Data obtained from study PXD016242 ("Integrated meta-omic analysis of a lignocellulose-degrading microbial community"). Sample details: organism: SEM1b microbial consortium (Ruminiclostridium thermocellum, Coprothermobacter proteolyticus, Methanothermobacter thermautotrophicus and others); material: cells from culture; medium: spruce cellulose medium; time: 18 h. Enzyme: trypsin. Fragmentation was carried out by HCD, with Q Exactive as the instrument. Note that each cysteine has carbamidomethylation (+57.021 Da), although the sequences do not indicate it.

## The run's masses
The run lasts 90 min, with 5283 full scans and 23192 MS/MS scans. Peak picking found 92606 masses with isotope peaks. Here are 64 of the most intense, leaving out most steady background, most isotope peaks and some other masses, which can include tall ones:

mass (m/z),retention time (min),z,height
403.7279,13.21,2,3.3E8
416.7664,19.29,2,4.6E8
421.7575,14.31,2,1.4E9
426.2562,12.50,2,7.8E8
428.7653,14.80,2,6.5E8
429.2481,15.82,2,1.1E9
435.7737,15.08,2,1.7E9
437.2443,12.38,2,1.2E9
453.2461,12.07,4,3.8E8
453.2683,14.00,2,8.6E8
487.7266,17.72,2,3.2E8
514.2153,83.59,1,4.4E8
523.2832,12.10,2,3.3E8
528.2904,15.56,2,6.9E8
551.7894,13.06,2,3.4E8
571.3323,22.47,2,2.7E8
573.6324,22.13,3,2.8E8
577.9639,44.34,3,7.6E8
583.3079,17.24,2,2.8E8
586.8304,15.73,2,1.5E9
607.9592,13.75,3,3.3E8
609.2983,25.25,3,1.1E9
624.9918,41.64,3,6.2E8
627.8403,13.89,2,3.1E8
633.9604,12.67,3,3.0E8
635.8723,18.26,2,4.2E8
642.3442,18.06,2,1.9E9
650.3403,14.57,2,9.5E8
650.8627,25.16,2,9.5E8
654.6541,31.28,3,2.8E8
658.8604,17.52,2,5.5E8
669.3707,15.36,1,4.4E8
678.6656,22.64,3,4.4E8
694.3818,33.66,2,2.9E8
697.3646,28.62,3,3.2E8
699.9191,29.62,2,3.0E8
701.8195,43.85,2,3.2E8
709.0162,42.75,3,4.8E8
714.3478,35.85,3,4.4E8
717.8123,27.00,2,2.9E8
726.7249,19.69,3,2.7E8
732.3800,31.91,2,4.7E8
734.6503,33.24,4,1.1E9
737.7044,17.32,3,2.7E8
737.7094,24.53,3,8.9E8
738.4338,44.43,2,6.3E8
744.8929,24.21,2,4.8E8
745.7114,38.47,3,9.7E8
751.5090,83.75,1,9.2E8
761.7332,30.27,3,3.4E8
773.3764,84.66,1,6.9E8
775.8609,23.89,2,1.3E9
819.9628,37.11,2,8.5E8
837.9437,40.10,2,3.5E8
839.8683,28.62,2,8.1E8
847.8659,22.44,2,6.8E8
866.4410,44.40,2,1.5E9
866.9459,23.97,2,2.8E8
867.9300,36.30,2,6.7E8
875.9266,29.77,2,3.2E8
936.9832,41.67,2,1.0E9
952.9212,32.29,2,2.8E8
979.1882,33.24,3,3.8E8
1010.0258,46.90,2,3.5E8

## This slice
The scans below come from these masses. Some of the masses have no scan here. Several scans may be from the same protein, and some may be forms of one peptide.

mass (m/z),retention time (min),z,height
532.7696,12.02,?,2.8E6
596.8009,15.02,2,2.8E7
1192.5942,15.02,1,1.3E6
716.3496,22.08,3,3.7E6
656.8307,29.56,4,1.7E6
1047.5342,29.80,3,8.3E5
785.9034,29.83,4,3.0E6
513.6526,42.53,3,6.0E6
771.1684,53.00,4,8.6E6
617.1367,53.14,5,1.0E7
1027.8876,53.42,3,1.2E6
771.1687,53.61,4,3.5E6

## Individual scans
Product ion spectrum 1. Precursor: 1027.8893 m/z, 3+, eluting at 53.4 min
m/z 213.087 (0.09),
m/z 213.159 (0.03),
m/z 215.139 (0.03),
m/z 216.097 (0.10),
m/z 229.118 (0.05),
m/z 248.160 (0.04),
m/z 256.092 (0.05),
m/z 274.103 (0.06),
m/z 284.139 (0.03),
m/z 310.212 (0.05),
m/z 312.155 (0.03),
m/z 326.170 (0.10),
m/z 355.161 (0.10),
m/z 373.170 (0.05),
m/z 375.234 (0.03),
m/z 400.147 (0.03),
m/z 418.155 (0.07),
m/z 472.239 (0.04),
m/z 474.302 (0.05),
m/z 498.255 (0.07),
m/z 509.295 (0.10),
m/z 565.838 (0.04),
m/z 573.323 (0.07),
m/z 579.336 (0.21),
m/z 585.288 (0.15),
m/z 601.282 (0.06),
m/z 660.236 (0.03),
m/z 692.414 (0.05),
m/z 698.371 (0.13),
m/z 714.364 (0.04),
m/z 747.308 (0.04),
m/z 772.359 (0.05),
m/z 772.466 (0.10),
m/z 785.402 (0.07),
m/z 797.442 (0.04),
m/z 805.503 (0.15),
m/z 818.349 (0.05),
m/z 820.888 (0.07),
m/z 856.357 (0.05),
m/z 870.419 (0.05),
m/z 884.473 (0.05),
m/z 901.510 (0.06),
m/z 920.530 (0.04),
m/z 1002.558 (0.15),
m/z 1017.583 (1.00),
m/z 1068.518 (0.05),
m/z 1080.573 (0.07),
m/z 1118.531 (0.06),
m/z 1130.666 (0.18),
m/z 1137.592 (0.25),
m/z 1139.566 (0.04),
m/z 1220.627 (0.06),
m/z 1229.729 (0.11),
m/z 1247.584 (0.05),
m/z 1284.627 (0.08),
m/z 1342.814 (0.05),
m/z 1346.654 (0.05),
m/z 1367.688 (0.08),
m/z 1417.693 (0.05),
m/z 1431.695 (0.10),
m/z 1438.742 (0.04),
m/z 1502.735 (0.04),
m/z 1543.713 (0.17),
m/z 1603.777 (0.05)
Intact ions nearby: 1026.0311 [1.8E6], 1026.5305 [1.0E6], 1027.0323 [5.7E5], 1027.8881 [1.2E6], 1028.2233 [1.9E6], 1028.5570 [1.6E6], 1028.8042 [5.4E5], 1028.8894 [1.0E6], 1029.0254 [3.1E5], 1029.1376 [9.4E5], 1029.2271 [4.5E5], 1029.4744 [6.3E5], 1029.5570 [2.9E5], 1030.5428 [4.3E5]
Assignment: DGTVVEIAVGDKDEDPVLVIPDILPHLGR
Assignment confidence: confident, 99%
Interpreted peaks:
m/z 213.087 (0.09) int. DP,
m/z 213.159 (0.03) int. VL,
m/z 215.139 (0.03) none,
m/z 216.097 (0.10) none,
m/z 229.118 (0.05) int. VE,
m/z 248.160 (0.04) none,
m/z 256.092 (0.05) b3-H2O,
m/z 274.103 (0.06) b3,
m/z 284.139 (0.03) none,
m/z 310.212 (0.05) int. PVL,
m/z 312.155 (0.03) int. DPV,
m/z 326.170 (0.10) int. IPD,
m/z 355.161 (0.10) b4-H2O,
m/z 373.170 (0.05) b4,
m/z 375.234 (0.03) none,
m/z 400.147 (0.03) none,
m/z 418.155 (0.07) none,
m/z 472.239 (0.04) b5,
m/z 474.302 (0.05) none,
m/z 498.255 (0.07) none,
m/z 509.295 (0.10) y9++,
m/z 565.838 (0.04) y10++,
m/z 573.323 (0.07) none,
m/z 579.336 (0.21) y5,
m/z 585.288 (0.15) none,
m/z 601.282 (0.06) b6,
m/z 660.236 (0.03) none,
m/z 692.414 (0.05) y6,
m/z 698.371 (0.13) none,
m/z 714.364 (0.04) b7,
m/z 747.308 (0.04) none,
m/z 772.359 (0.05) b15++,
m/z 772.466 (0.10) none,
m/z 785.402 (0.07) b8,
m/z 797.442 (0.04) none,
m/z 805.503 (0.15) y7,
m/z 818.349 (0.05) none,
m/z 820.888 (0.07) b16++,
m/z 856.357 (0.05) none,
m/z 870.419 (0.05) b17++,
m/z 884.473 (0.05) b9,
m/z 901.510 (0.06) none,
m/z 920.530 (0.04) y8,
m/z 1002.558 (0.15) none,
m/z 1017.583 (1.00) y9,
m/z 1068.518 (0.05) none,
m/z 1080.573 (0.07) none,
m/z 1118.531 (0.06) none,
m/z 1130.666 (0.18) y10,
m/z 1137.592 (0.25) none,
m/z 1139.566 (0.04) none,
m/z 1220.627 (0.06) none,
m/z 1229.729 (0.11) y11,
m/z 1247.584 (0.05) none,
m/z 1284.627 (0.08) none,
m/z 1342.814 (0.05) y12,
m/z 1346.654 (0.05) none,
m/z 1367.688 (0.08) none,
m/z 1417.693 (0.05) none,
m/z 1431.695 (0.10) none,
m/z 1438.742 (0.04) none,
m/z 1502.735 (0.04) none,
m/z 1543.713 (0.17) b15,
m/z 1603.777 (0.05) none

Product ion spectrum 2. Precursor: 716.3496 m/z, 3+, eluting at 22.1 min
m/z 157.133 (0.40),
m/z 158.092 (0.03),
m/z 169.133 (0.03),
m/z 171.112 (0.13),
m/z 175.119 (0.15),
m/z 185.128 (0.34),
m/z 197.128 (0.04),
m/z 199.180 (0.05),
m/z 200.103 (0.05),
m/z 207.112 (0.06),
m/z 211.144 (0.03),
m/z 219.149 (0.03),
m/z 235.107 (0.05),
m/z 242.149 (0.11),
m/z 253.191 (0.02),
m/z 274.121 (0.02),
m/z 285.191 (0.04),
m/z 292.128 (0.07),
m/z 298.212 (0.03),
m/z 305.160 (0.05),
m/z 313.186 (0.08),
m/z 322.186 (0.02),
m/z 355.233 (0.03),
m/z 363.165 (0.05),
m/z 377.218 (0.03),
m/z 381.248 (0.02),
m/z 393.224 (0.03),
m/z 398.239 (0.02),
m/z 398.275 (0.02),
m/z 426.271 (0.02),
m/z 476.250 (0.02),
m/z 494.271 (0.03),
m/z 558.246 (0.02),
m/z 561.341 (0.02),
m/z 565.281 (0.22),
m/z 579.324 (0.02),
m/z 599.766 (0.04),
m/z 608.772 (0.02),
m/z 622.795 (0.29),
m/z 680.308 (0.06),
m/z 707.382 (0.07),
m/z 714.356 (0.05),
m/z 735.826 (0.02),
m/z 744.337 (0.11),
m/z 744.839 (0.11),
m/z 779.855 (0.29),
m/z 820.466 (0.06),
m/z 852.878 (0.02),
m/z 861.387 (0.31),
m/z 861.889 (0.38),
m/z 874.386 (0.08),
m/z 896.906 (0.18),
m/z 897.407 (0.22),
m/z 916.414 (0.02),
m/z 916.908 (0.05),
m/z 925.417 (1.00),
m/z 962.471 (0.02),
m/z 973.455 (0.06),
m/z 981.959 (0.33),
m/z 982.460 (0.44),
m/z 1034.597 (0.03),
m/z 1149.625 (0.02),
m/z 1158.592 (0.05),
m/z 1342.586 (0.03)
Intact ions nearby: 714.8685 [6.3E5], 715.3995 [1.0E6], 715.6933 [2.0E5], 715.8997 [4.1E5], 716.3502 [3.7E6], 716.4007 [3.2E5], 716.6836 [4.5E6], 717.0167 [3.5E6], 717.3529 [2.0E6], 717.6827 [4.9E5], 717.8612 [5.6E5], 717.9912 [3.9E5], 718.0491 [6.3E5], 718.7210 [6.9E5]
Assignment: ALIGAYAQDDRVCGYTAFR
Assignment confidence: confident, 99%
Interpreted peaks:
m/z 157.133 (0.40) a2,
m/z 158.092 (0.03) y1-NH3,
m/z 169.133 (0.03) none,
m/z 171.112 (0.13) int. IG,
m/z 175.119 (0.15) y1,
m/z 185.128 (0.34) b2,
m/z 197.128 (0.04) none,
m/z 199.180 (0.05) none,
m/z 200.103 (0.05) int. AQ,
m/z 207.112 (0.06) int. AY-CO,
m/z 211.144 (0.03) none,
m/z 219.149 (0.03) none,
m/z 235.107 (0.05) int. AY,
m/z 242.149 (0.11) int. IGA,
m/z 253.191 (0.02) none,
m/z 274.121 (0.02) none,
m/z 285.191 (0.04) none,
m/z 292.128 (0.07) int. GAY,
m/z 298.212 (0.03) b3,
m/z 305.160 (0.05) y2-NH3,
m/z 313.186 (0.08) none,
m/z 322.186 (0.02) y2,
m/z 355.233 (0.03) b4,
m/z 363.165 (0.05) int. YAQ,
m/z 377.218 (0.03) none,
m/z 381.248 (0.02) none,
m/z 393.224 (0.03) y3,
m/z 398.239 (0.02) none,
m/z 398.275 (0.02) a5,
m/z 426.271 (0.02) b5,
m/z 476.250 (0.02) none,
m/z 494.271 (0.03) y4,
m/z 558.246 (0.02) none,
m/z 561.341 (0.02) none,
m/z 565.281 (0.22) y9++,
m/z 579.324 (0.02) none,
m/z 599.766 (0.04) none,
m/z 608.772 (0.02) none,
m/z 622.795 (0.29) y10++,
m/z 680.308 (0.06) y11++,
m/z 707.382 (0.07) none,
m/z 714.356 (0.05) y6,
m/z 735.826 (0.02) y12-NH3++,
m/z 744.337 (0.11) y12++,
m/z 744.839 (0.11) y12++ 13C,
m/z 779.855 (0.29) y13++,
m/z 820.466 (0.06) none,
m/z 852.878 (0.02) y14-NH3++,
m/z 861.387 (0.31) y14++,
m/z 861.889 (0.38) y14++ 13C,
m/z 874.386 (0.08) y7,
m/z 896.906 (0.18) y15++,
m/z 897.407 (0.22) y15++ 13C,
m/z 916.414 (0.02) y16-H2O++,
m/z 916.908 (0.05) y16-NH3++,
m/z 925.417 (1.00) y16++,
m/z 962.471 (0.02) none,
m/z 973.455 (0.06) y8,
m/z 981.959 (0.33) y17++,
m/z 982.460 (0.44) y17++ 13C,
m/z 1034.597 (0.03) none,
m/z 1149.625 (0.02) none,
m/z 1158.592 (0.05) none,
m/z 1342.586 (0.03) y11-NH3

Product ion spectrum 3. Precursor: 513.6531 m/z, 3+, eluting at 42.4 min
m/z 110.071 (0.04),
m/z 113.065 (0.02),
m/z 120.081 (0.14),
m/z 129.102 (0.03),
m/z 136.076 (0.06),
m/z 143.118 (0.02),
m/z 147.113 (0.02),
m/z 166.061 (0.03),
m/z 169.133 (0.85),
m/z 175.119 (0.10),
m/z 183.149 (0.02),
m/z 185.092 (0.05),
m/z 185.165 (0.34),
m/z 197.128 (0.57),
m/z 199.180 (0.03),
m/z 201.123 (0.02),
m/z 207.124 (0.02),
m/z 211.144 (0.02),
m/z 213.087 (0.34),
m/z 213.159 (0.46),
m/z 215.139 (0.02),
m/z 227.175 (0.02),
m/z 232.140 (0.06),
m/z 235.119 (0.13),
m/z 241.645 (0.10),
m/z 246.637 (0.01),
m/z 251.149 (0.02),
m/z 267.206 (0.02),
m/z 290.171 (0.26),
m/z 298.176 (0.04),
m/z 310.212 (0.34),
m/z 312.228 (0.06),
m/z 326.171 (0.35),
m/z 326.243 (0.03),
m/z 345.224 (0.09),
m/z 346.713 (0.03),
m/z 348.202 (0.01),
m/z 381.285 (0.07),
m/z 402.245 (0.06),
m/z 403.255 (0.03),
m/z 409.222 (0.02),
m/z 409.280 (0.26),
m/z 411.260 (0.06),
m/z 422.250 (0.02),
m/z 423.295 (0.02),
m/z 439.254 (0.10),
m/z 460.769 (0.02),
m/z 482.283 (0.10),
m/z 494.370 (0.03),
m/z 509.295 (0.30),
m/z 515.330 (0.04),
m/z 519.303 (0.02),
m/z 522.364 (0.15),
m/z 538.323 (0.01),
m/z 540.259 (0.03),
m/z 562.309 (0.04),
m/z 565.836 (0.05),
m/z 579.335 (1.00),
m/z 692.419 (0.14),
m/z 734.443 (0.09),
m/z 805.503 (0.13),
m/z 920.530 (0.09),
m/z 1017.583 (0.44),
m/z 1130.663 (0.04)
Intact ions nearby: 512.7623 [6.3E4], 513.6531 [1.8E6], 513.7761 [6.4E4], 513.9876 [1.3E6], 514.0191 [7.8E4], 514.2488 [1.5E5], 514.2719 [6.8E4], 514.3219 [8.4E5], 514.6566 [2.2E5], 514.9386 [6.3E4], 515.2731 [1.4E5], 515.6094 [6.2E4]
Compared with scan 1, the neutral mass is about 1542.71 Da lighter. Recurring here: that scan's y5, y6, y7, y8, y9, y9++, y10 and y10++.
Assignment: PVLVIPDILPHLGR
Assignment confidence: confident, 99%
Interpreted peaks:
m/z 110.071 (0.04) imm. H,
m/z 113.065 (0.02) none,
m/z 120.081 (0.14) none,
m/z 129.102 (0.03) none,
m/z 136.076 (0.06) none,
m/z 143.118 (0.02) none,
m/z 147.113 (0.02) none,
m/z 166.061 (0.03) none,
m/z 169.133 (0.85) a2,
m/z 175.119 (0.10) y1,
m/z 183.149 (0.02) int. IP-CO,
m/z 185.092 (0.05) int. PD-CO,
m/z 185.165 (0.34) int. VL-CO,
m/z 197.128 (0.57) b2,
m/z 199.180 (0.03) int. IL-CO,
m/z 201.123 (0.02) none,
m/z 207.124 (0.02) int. PH-CO,
m/z 211.144 (0.02) int. IP,
m/z 213.087 (0.34) int. PD,
m/z 213.159 (0.46) int. VL,
m/z 215.139 (0.02) none,
m/z 227.175 (0.02) int. IL,
m/z 232.140 (0.06) y2,
m/z 235.119 (0.13) int. PH,
m/z 241.645 (0.10) y4++,
m/z 246.637 (0.01) none,
m/z 251.149 (0.02) int. HL,
m/z 267.206 (0.02) none,
m/z 290.171 (0.26) y5++,
m/z 298.176 (0.04) none,
m/z 310.212 (0.34) b3,
m/z 312.228 (0.06) int. VLV,
m/z 326.171 (0.35) int. IPD,
m/z 326.243 (0.03) int. LVI,
m/z 345.224 (0.09) y3,
m/z 346.713 (0.03) y6++,
m/z 348.202 (0.01) int. LPH,
m/z 381.285 (0.07) a4,
m/z 402.245 (0.06) none,
m/z 403.255 (0.03) y7++,
m/z 409.222 (0.02) none,
m/z 409.280 (0.26) b4,
m/z 411.260 (0.06) none,
m/z 422.250 (0.02) none,
m/z 423.295 (0.02) int. LVIP,
m/z 439.254 (0.10) int. IPDI,
m/z 460.769 (0.02) y8++,
m/z 482.283 (0.10) y4,
m/z 494.370 (0.03) a5,
m/z 509.295 (0.30) y9++,
m/z 515.330 (0.04) none,
m/z 519.303 (0.02) none,
m/z 522.364 (0.15) b5,
m/z 538.323 (0.01) none,
m/z 540.259 (0.03) none,
m/z 562.309 (0.04) y5-NH3,
m/z 565.836 (0.05) y10++,
m/z 579.335 (1.00) y5,
m/z 692.419 (0.14) y6,
m/z 734.443 (0.09) b7,
m/z 805.503 (0.13) y7,
m/z 920.530 (0.09) y8,
m/z 1017.583 (0.44) y9,
m/z 1130.663 (0.04) y10

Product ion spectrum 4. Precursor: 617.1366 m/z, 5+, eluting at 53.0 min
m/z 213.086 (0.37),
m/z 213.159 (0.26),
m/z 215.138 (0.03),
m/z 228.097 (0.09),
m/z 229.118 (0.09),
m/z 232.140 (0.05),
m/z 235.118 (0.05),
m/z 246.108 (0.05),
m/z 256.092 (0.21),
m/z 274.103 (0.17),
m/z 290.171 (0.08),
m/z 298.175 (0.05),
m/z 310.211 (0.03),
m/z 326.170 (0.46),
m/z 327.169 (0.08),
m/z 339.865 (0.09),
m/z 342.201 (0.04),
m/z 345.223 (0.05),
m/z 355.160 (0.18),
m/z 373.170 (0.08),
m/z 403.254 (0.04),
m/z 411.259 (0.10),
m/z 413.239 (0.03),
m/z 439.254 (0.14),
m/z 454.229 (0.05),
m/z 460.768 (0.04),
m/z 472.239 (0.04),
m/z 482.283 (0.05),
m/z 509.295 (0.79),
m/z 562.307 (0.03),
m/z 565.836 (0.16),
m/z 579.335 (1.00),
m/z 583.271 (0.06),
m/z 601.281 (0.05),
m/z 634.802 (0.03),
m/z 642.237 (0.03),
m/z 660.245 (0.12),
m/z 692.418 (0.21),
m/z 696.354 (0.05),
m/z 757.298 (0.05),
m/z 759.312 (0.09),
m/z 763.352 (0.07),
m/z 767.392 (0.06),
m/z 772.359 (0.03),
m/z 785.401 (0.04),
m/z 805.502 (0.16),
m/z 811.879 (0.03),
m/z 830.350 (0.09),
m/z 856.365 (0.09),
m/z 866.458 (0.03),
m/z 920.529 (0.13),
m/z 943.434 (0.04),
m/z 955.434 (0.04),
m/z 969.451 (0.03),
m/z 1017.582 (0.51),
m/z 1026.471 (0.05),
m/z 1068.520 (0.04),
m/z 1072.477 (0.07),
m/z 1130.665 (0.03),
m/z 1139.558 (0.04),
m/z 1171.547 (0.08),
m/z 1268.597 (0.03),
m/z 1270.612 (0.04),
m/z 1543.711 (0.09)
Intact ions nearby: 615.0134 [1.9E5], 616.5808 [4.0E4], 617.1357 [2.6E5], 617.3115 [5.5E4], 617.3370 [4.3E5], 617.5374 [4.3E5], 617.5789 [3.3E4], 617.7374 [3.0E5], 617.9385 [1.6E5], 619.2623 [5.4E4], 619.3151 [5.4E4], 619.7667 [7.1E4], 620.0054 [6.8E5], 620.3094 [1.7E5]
The same neutral mass as scan 1, at another charge and at about the same time. Shared peaks include that scan's y5, y6, y7, y8, y9, y9++, y10 and y10++.
Assignment: DGTVVEIAVGDKDEDPVLVIPDILPHLGR
Assignment confidence: confident, 99%
Interpreted peaks:
m/z 213.086 (0.37) int. DP,
m/z 213.159 (0.26) int. VL,
m/z 215.138 (0.03) none,
m/z 228.097 (0.09) none,
m/z 229.118 (0.09) int. VE,
m/z 232.140 (0.05) y2,
m/z 235.118 (0.05) int. PH,
m/z 246.108 (0.05) a3,
m/z 256.092 (0.21) b3-H2O,
m/z 274.103 (0.17) b3,
m/z 290.171 (0.08) y5++,
m/z 298.175 (0.05) none,
m/z 310.211 (0.03) int. PVL,
m/z 326.170 (0.46) int. IPD,
m/z 327.169 (0.08) none,
m/z 339.865 (0.09) y9+++,
m/z 342.201 (0.04) int. VEI,
m/z 345.223 (0.05) y3,
m/z 355.160 (0.18) b4-H2O,
m/z 373.170 (0.08) b4,
m/z 403.254 (0.04) y7++,
m/z 411.259 (0.10) none,
m/z 413.239 (0.03) int. VEIA,
m/z 439.254 (0.14) int. IPDI,
m/z 454.229 (0.05) b5-H2O,
m/z 460.768 (0.04) y8++,
m/z 472.239 (0.04) b5,
m/z 482.283 (0.05) y4,
m/z 509.295 (0.79) y9++,
m/z 562.307 (0.03) y5-NH3,
m/z 565.836 (0.16) y10++,
m/z 579.335 (1.00) y5,
m/z 583.271 (0.06) b6-H2O,
m/z 601.281 (0.05) b6,
m/z 634.802 (0.03) none,
m/z 642.237 (0.03) none,
m/z 660.245 (0.12) none,
m/z 692.418 (0.21) y6,
m/z 696.354 (0.05) b7-H2O,
m/z 757.298 (0.05) none,
m/z 759.312 (0.09) none,
m/z 763.352 (0.07) b15-H2O++,
m/z 767.392 (0.06) b8-H2O,
m/z 772.359 (0.03) b15++,
m/z 785.401 (0.04) b8,
m/z 805.502 (0.16) y7,
m/z 811.879 (0.03) b16-H2O++,
m/z 830.350 (0.09) none,
m/z 856.365 (0.09) none,
m/z 866.458 (0.03) b9-H2O,
m/z 920.529 (0.13) y8,
m/z 943.434 (0.04) none,
m/z 955.434 (0.04) none,
m/z 969.451 (0.03) none,
m/z 1017.582 (0.51) y9,
m/z 1026.471 (0.05) none,
m/z 1068.520 (0.04) none,
m/z 1072.477 (0.07) none,
m/z 1130.665 (0.03) y10,
m/z 1139.558 (0.04) none,
m/z 1171.547 (0.08) none,
m/z 1268.597 (0.03) none,
m/z 1270.612 (0.04) none,
m/z 1543.711 (0.09) b15

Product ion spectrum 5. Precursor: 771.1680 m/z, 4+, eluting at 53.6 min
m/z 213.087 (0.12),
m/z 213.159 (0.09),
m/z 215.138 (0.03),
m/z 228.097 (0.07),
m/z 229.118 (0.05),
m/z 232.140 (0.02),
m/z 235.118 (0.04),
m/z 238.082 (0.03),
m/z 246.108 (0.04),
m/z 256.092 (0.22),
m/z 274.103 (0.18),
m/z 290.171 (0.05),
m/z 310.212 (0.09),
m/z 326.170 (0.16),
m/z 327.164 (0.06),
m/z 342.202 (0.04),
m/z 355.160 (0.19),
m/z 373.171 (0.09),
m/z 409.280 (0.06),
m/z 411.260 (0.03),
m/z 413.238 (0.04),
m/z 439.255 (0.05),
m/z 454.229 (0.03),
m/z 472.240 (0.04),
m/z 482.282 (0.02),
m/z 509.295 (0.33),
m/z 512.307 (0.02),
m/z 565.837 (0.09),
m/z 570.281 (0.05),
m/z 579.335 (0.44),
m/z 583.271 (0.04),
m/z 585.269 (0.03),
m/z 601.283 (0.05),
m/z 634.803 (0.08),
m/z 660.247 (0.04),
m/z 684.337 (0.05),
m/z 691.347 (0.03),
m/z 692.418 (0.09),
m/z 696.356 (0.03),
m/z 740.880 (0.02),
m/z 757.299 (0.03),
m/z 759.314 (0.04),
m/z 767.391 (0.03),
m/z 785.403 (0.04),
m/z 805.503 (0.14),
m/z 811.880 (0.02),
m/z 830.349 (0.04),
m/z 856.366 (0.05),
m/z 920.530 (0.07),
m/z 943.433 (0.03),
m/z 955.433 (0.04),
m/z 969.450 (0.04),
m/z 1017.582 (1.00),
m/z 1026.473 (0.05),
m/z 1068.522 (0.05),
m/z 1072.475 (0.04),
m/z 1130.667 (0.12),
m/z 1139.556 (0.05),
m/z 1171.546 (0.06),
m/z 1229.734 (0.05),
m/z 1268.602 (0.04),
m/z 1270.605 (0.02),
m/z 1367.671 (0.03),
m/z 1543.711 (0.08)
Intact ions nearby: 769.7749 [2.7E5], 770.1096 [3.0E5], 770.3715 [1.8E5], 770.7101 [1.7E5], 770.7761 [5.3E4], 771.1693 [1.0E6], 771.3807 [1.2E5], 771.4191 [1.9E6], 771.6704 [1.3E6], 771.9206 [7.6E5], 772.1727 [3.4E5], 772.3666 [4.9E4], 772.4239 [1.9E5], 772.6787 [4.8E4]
Same neutral mass as scan 1, at another charge and at about the same time. Shared peaks include scan 1's y6, y7, y8, y9, y9++, y10, y10++ and y11.
Assignment: DGTVVEIAVGDKDEDPVLVIPDILPHLGR
Assignment confidence: confident, 99%
Interpreted peaks:
m/z 213.087 (0.12) int. DP,
m/z 213.159 (0.09) int. VL,
m/z 215.138 (0.03) none,
m/z 228.097 (0.07) none,
m/z 229.118 (0.05) int. VE,
m/z 232.140 (0.02) y2,
m/z 235.118 (0.04) int. PH,
m/z 238.082 (0.03) none,
m/z 246.108 (0.04) a3,
m/z 256.092 (0.22) b3-H2O,
m/z 274.103 (0.18) b3,
m/z 290.171 (0.05) y5++,
m/z 310.212 (0.09) int. PVL,
m/z 326.170 (0.16) int. IPD,
m/z 327.164 (0.06) none,
m/z 342.202 (0.04) int. VEI,
m/z 355.160 (0.19) b4-H2O,
m/z 373.171 (0.09) b4,
m/z 409.280 (0.06) int. PVLV,
m/z 411.260 (0.03) none,
m/z 413.238 (0.04) int. VEIA,
m/z 439.255 (0.05) int. IPDI,
m/z 454.229 (0.03) b5-H2O,
m/z 472.240 (0.04) b5,
m/z 482.282 (0.02) y4,
m/z 509.295 (0.33) y9++,
m/z 512.307 (0.02) none,
m/z 565.837 (0.09) y10++,
m/z 570.281 (0.05) none,
m/z 579.335 (0.44) y5,
m/z 583.271 (0.04) b6-H2O,
m/z 585.269 (0.03) none,
m/z 601.283 (0.05) b6,
m/z 634.803 (0.08) none,
m/z 660.247 (0.04) none,
m/z 684.337 (0.05) none,
m/z 691.347 (0.03) none,
m/z 692.418 (0.09) y6,
m/z 696.356 (0.03) b7-H2O,
m/z 740.880 (0.02) none,
m/z 757.299 (0.03) none,
m/z 759.314 (0.04) none,
m/z 767.391 (0.03) b8-H2O,
m/z 785.403 (0.04) b8,
m/z 805.503 (0.14) y7,
m/z 811.880 (0.02) b16-H2O++,
m/z 830.349 (0.04) none,
m/z 856.366 (0.05) none,
m/z 920.530 (0.07) y8,
m/z 943.433 (0.03) none,
m/z 955.433 (0.04) none,
m/z 969.450 (0.04) none,
m/z 1017.582 (1.00) y9,
m/z 1026.473 (0.05) none,
m/z 1068.522 (0.05) none,
m/z 1072.475 (0.04) none,
m/z 1130.667 (0.12) y10,
m/z 1139.556 (0.05) none,
m/z 1171.546 (0.06) none,
m/z 1229.734 (0.05) y11,
m/z 1268.602 (0.04) none,
m/z 1270.605 (0.02) none,
m/z 1367.671 (0.03) none,
m/z 1543.711 (0.08) b15

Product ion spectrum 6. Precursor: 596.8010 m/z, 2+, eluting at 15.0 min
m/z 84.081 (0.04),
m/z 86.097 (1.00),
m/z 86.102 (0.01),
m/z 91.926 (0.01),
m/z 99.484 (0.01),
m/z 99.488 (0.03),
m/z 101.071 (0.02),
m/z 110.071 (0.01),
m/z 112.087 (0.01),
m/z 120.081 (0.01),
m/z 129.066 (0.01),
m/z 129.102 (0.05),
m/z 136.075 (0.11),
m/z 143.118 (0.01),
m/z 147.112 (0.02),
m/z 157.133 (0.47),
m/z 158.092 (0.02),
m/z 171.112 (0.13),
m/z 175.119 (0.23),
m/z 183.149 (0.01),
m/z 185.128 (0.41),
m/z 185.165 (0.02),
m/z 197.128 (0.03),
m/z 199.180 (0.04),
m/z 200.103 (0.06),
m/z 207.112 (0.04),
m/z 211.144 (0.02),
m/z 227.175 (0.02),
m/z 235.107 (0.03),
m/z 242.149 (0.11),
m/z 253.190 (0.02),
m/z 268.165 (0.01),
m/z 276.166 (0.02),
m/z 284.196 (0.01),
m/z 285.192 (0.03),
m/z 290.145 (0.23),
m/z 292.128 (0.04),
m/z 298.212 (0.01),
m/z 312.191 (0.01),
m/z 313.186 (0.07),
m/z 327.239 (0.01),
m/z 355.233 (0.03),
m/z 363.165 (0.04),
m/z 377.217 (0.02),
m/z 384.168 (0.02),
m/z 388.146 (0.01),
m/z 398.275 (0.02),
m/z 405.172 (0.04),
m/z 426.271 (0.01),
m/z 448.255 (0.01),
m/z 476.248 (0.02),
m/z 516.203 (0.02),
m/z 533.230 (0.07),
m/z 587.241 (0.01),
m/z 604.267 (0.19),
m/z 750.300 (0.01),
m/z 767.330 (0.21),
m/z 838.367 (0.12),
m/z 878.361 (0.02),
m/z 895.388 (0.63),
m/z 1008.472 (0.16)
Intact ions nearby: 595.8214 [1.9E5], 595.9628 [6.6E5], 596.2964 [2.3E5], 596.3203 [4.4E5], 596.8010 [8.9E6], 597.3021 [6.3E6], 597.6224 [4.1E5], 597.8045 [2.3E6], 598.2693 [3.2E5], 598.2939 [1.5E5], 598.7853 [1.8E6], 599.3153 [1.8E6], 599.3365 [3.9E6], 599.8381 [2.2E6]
Relative to scan 2, the neutral mass is about 954.44 Da lighter. Recurring here: scan 2's b2, b3, b4, b5 and y1. Moved by the same mass, divided by the ion's charge: scan 2's y14++ to 384.168 (y6++ here).
Assignment: ALIGAYAQDDR
Assignment confidence: confident, 99%
Interpreted peaks:
m/z 84.081 (0.04) none,
m/z 86.097 (1.00) imm. L/I,
m/z 86.102 (0.01) none,
m/z 91.926 (0.01) none,
m/z 99.484 (0.01) none,
m/z 99.488 (0.03) none,
m/z 101.071 (0.02) imm. Q,
m/z 110.071 (0.01) none,
m/z 112.087 (0.01) imm. R-NH3,
m/z 120.081 (0.01) none,
m/z 129.066 (0.01) int. GA,
m/z 129.102 (0.05) none,
m/z 136.075 (0.11) imm. Y,
m/z 143.118 (0.01) int. IG-CO,
m/z 147.112 (0.02) none,
m/z 157.133 (0.47) a2,
m/z 158.092 (0.02) y1-NH3,
m/z 171.112 (0.13) int. IG,
m/z 175.119 (0.23) y1,
m/z 183.149 (0.01) none,
m/z 185.128 (0.41) b2,
m/z 185.165 (0.02) none,
m/z 197.128 (0.03) none,
m/z 199.180 (0.04) int. LI-CO,
m/z 200.103 (0.06) int. AQ,
m/z 207.112 (0.04) int. AY-CO,
m/z 211.144 (0.02) none,
m/z 227.175 (0.02) int. LI,
m/z 235.107 (0.03) int. AY,
m/z 242.149 (0.11) int. IGA,
m/z 253.190 (0.02) none,
m/z 268.165 (0.01) none,
m/z 276.166 (0.02) none,
m/z 284.196 (0.01) int. LIG,
m/z 285.192 (0.03) none,
m/z 290.145 (0.23) y2,
m/z 292.128 (0.04) int. GAY,
m/z 298.212 (0.01) b3,
m/z 312.191 (0.01) none,
m/z 313.186 (0.07) none,
m/z 327.239 (0.01) a4,
m/z 355.233 (0.03) b4,
m/z 363.165 (0.04) int. YAQ,
m/z 377.217 (0.02) none,
m/z 384.168 (0.02) y6++,
m/z 388.146 (0.01) y3-NH3,
m/z 398.275 (0.02) a5,
m/z 405.172 (0.04) y3,
m/z 426.271 (0.01) b5,
m/z 448.255 (0.01) none,
m/z 476.248 (0.02) none,
m/z 516.203 (0.02) y4-NH3,
m/z 533.230 (0.07) y4,
m/z 587.241 (0.01) y5-NH3,
m/z 604.267 (0.19) y5,
m/z 750.300 (0.01) y6-NH3,
m/z 767.330 (0.21) y6,
m/z 838.367 (0.12) y7,
m/z 878.361 (0.02) y8-NH3,
m/z 895.388 (0.63) y8,
m/z 1008.472 (0.16) y9

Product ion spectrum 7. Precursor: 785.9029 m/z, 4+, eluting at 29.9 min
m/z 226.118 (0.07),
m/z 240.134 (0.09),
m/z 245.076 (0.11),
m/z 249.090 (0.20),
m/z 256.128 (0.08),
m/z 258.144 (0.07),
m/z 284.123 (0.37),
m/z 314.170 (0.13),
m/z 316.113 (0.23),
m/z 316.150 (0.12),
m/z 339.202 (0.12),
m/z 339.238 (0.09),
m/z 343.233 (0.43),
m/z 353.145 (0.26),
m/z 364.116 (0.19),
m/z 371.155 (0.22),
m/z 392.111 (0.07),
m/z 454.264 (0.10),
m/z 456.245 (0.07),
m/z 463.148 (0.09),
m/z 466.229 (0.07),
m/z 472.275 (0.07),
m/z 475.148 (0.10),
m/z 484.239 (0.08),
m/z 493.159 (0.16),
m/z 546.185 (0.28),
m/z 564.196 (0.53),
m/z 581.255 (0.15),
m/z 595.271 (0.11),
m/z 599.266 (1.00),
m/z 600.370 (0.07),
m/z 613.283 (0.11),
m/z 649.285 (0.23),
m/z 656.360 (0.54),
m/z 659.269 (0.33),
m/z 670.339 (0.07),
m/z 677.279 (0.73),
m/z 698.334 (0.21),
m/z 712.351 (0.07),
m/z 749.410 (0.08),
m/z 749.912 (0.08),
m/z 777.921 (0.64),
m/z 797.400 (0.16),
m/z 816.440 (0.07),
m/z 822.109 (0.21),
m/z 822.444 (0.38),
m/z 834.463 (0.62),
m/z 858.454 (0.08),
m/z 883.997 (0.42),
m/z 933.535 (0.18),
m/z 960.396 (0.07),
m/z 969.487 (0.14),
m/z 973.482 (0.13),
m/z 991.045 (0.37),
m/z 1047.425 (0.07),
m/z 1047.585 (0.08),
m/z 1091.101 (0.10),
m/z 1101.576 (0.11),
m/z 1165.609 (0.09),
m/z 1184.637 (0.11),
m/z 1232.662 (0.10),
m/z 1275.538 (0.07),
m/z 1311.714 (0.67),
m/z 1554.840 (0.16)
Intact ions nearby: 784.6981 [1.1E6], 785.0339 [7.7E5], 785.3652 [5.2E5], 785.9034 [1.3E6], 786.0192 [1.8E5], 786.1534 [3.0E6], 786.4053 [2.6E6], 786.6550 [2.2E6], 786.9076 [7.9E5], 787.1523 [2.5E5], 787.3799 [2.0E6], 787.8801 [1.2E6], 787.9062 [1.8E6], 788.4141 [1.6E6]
Assignment: TM(+15.99)DEAIPGESLDVVIGSVPLKDEEKEPVK
Assignment confidence: confident, 99%
Interpreted peaks:
m/z 226.118 (0.07) none,
m/z 240.134 (0.09) int. EK-H2O,
m/z 245.076 (0.11) int. DE,
m/z 249.090 (0.20) b2,
m/z 256.128 (0.08) none,
m/z 258.144 (0.07) int. EK,
m/z 284.123 (0.37) int. PGE,
m/z 314.170 (0.13) int. EAI,
m/z 316.113 (0.23) int. DEA,
m/z 316.150 (0.12) int. SLD,
m/z 339.202 (0.12) int. AIPG,
m/z 339.238 (0.09) int. PLK,
m/z 343.233 (0.43) y3,
m/z 353.145 (0.26) none,
m/z 364.116 (0.19) b3,
m/z 371.155 (0.22) int. PGES,
m/z 392.111 (0.07) int. M(+15.99)DE,
m/z 454.264 (0.10) y4-H2O,
m/z 456.245 (0.07) none,
m/z 463.148 (0.09) int. M(+15.99)DEA,
m/z 466.229 (0.07) none,
m/z 472.275 (0.07) y4,
m/z 475.148 (0.10) b4-H2O,
m/z 484.239 (0.08) int. EKEP,
m/z 493.159 (0.16) b4,
m/z 546.185 (0.28) b5-H2O,
m/z 564.196 (0.53) b5,
m/z 581.255 (0.15) none,
m/z 595.271 (0.11) none,
m/z 599.266 (1.00) int. PGESLD,
m/z 600.370 (0.07) y5,
m/z 613.283 (0.11) b6-CH4SO,
m/z 649.285 (0.23) a6,
m/z 656.360 (0.54) y11++,
m/z 659.269 (0.33) b6-H2O,
m/z 670.339 (0.07) none,
m/z 677.279 (0.73) b6,
m/z 698.334 (0.21) none,
m/z 712.351 (0.07) int. PLKDEE,
m/z 749.410 (0.08) y13++,
m/z 749.912 (0.08) y13++ 13C,
m/z 777.921 (0.64) y14++,
m/z 797.400 (0.16) none,
m/z 816.440 (0.07) none,
m/z 822.109 (0.21) y23+++,
m/z 822.444 (0.38) y23+++ 13C,
m/z 834.463 (0.62) y15++,
m/z 858.454 (0.08) y7,
m/z 883.997 (0.42) y16++,
m/z 933.535 (0.18) y17++,
m/z 960.396 (0.07) b9,
m/z 969.487 (0.14) none,
m/z 973.482 (0.13) y8,
m/z 991.045 (0.37) y18++,
m/z 1047.425 (0.07) b10,
m/z 1047.585 (0.08) y19++,
m/z 1091.101 (0.10) y20++,
m/z 1101.576 (0.11) y9,
m/z 1165.609 (0.09) none,
m/z 1184.637 (0.11) none,
m/z 1232.662 (0.10) y23++,
m/z 1275.538 (0.07) b12,
m/z 1311.714 (0.67) y11,
m/z 1554.840 (0.16) y14

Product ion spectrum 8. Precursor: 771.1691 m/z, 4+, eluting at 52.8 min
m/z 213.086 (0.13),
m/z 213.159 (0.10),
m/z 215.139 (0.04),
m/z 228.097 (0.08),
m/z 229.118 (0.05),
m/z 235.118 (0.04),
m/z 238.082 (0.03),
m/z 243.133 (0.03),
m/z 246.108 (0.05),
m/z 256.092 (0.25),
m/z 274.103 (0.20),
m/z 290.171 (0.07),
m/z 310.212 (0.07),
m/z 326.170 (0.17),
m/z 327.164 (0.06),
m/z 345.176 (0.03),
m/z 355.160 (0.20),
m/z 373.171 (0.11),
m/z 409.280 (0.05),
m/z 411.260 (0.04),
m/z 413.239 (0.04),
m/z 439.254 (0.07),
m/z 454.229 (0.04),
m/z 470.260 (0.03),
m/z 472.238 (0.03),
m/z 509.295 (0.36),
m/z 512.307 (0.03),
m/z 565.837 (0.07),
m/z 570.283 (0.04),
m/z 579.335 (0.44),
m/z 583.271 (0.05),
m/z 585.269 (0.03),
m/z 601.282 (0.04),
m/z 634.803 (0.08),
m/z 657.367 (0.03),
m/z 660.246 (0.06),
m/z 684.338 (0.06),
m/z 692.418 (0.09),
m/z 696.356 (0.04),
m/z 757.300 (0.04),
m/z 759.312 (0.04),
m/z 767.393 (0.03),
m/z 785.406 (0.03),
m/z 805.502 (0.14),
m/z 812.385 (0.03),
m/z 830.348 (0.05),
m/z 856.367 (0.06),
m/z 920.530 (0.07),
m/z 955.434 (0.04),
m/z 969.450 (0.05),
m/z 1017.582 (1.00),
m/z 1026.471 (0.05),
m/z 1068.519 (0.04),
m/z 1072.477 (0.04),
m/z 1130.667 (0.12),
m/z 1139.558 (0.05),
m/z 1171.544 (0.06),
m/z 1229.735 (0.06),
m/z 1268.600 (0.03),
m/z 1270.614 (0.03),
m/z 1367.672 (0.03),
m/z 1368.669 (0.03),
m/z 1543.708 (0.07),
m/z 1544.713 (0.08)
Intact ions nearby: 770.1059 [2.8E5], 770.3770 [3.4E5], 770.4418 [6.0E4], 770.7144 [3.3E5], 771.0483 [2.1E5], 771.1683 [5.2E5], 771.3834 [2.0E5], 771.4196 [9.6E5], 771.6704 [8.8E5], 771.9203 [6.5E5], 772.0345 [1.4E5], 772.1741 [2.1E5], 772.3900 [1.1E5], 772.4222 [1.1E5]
The same neutral mass as scan 4, in a different charge state and at about the same time. Recurring here: that scan's y5++, y6, y7, y8, y9, y9++, y10 and y10++.
Assignment: DGTVVEIAVGDKDEDPVLVIPDILPHLGR
Assignment confidence: probable, 90%
Interpreted peaks:
m/z 213.086 (0.13) int. DP,
m/z 213.159 (0.10) int. VL,
m/z 215.139 (0.04) int. EI-CO,
m/z 228.097 (0.08) none,
m/z 229.118 (0.05) int. VE,
m/z 235.118 (0.04) int. PH,
m/z 238.082 (0.03) none,
m/z 243.133 (0.03) int. EI,
m/z 246.108 (0.05) a3,
m/z 256.092 (0.25) b3-H2O,
m/z 274.103 (0.20) b3,
m/z 290.171 (0.07) y5++,
m/z 310.212 (0.07) int. PVL,
m/z 326.170 (0.17) int. IPD,
m/z 327.164 (0.06) none,
m/z 345.176 (0.03) a4,
m/z 355.160 (0.20) b4-H2O,
m/z 373.171 (0.11) b4,
m/z 409.280 (0.05) int. PVLV,
m/z 411.260 (0.04) none,
m/z 413.239 (0.04) int. VEIA,
m/z 439.254 (0.07) int. IPDI,
m/z 454.229 (0.04) b5-H2O,
m/z 470.260 (0.03) none,
m/z 472.238 (0.03) b5,
m/z 509.295 (0.36) y9++,
m/z 512.307 (0.03) none,
m/z 565.837 (0.07) y10++,
m/z 570.283 (0.04) none,
m/z 579.335 (0.44) y5,
m/z 583.271 (0.05) b6-H2O,
m/z 585.269 (0.03) none,
m/z 601.282 (0.04) b6,
m/z 634.803 (0.08) none,
m/z 657.367 (0.03) none,
m/z 660.246 (0.06) none,
m/z 684.338 (0.06) none,
m/z 692.418 (0.09) y6,
m/z 696.356 (0.04) b7-H2O,
m/z 757.300 (0.04) none,
m/z 759.312 (0.04) none,
m/z 767.393 (0.03) b8-H2O,
m/z 785.406 (0.03) b8,
m/z 805.502 (0.14) y7,
m/z 812.385 (0.03) none,
m/z 830.348 (0.05) none,
m/z 856.367 (0.06) none,
m/z 920.530 (0.07) y8,
m/z 955.434 (0.04) none,
m/z 969.450 (0.05) none,
m/z 1017.582 (1.00) y9,
m/z 1026.471 (0.05) none,
m/z 1068.519 (0.04) none,
m/z 1072.477 (0.04) none,
m/z 1130.667 (0.12) y10,
m/z 1139.558 (0.05) none,
m/z 1171.544 (0.06) none,
m/z 1229.735 (0.06) y11,
m/z 1268.600 (0.03) none,
m/z 1270.614 (0.03) none,
m/z 1367.672 (0.03) none,
m/z 1368.669 (0.03) none,
m/z 1543.708 (0.07) b15,
m/z 1544.713 (0.08) b15 13C

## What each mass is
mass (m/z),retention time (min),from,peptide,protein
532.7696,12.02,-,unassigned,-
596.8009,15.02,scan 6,ALIGAYAQDDR,lap
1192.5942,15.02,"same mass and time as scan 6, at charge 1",ALIGAYAQDDR,lap
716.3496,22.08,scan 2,ALIGAYAQDDRVCGYTAFR,lap
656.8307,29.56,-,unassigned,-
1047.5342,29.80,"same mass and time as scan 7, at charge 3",TM(+15.99)DEAIPGESLDVVIGSVPLKDEEKEPVK,lap
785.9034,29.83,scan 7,TM(+15.99)DEAIPGESLDVVIGSVPLKDEEKEPVK,lap
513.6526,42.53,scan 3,PVLVIPDILPHLGR,lap
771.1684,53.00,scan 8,DGTVVEIAVGDKDEDPVLVIPDILPHLGR,lap
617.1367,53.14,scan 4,DGTVVEIAVGDKDEDPVLVIPDILPHLGR,lap
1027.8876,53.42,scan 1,DGTVVEIAVGDKDEDPVLVIPDILPHLGR,lap
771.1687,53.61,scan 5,DGTVVEIAVGDKDEDPVLVIPDILPHLGR,lap

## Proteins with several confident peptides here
- Scans 1, 2, 3, 4, 5, 6, 7 and 8: 5 peptides of M18 family aminopeptidase (lap, B5Y7J5, Coprothermobacter proteolyticus). These scans cover residues 147-175, 182-210 and 249-267 of its 461 residues.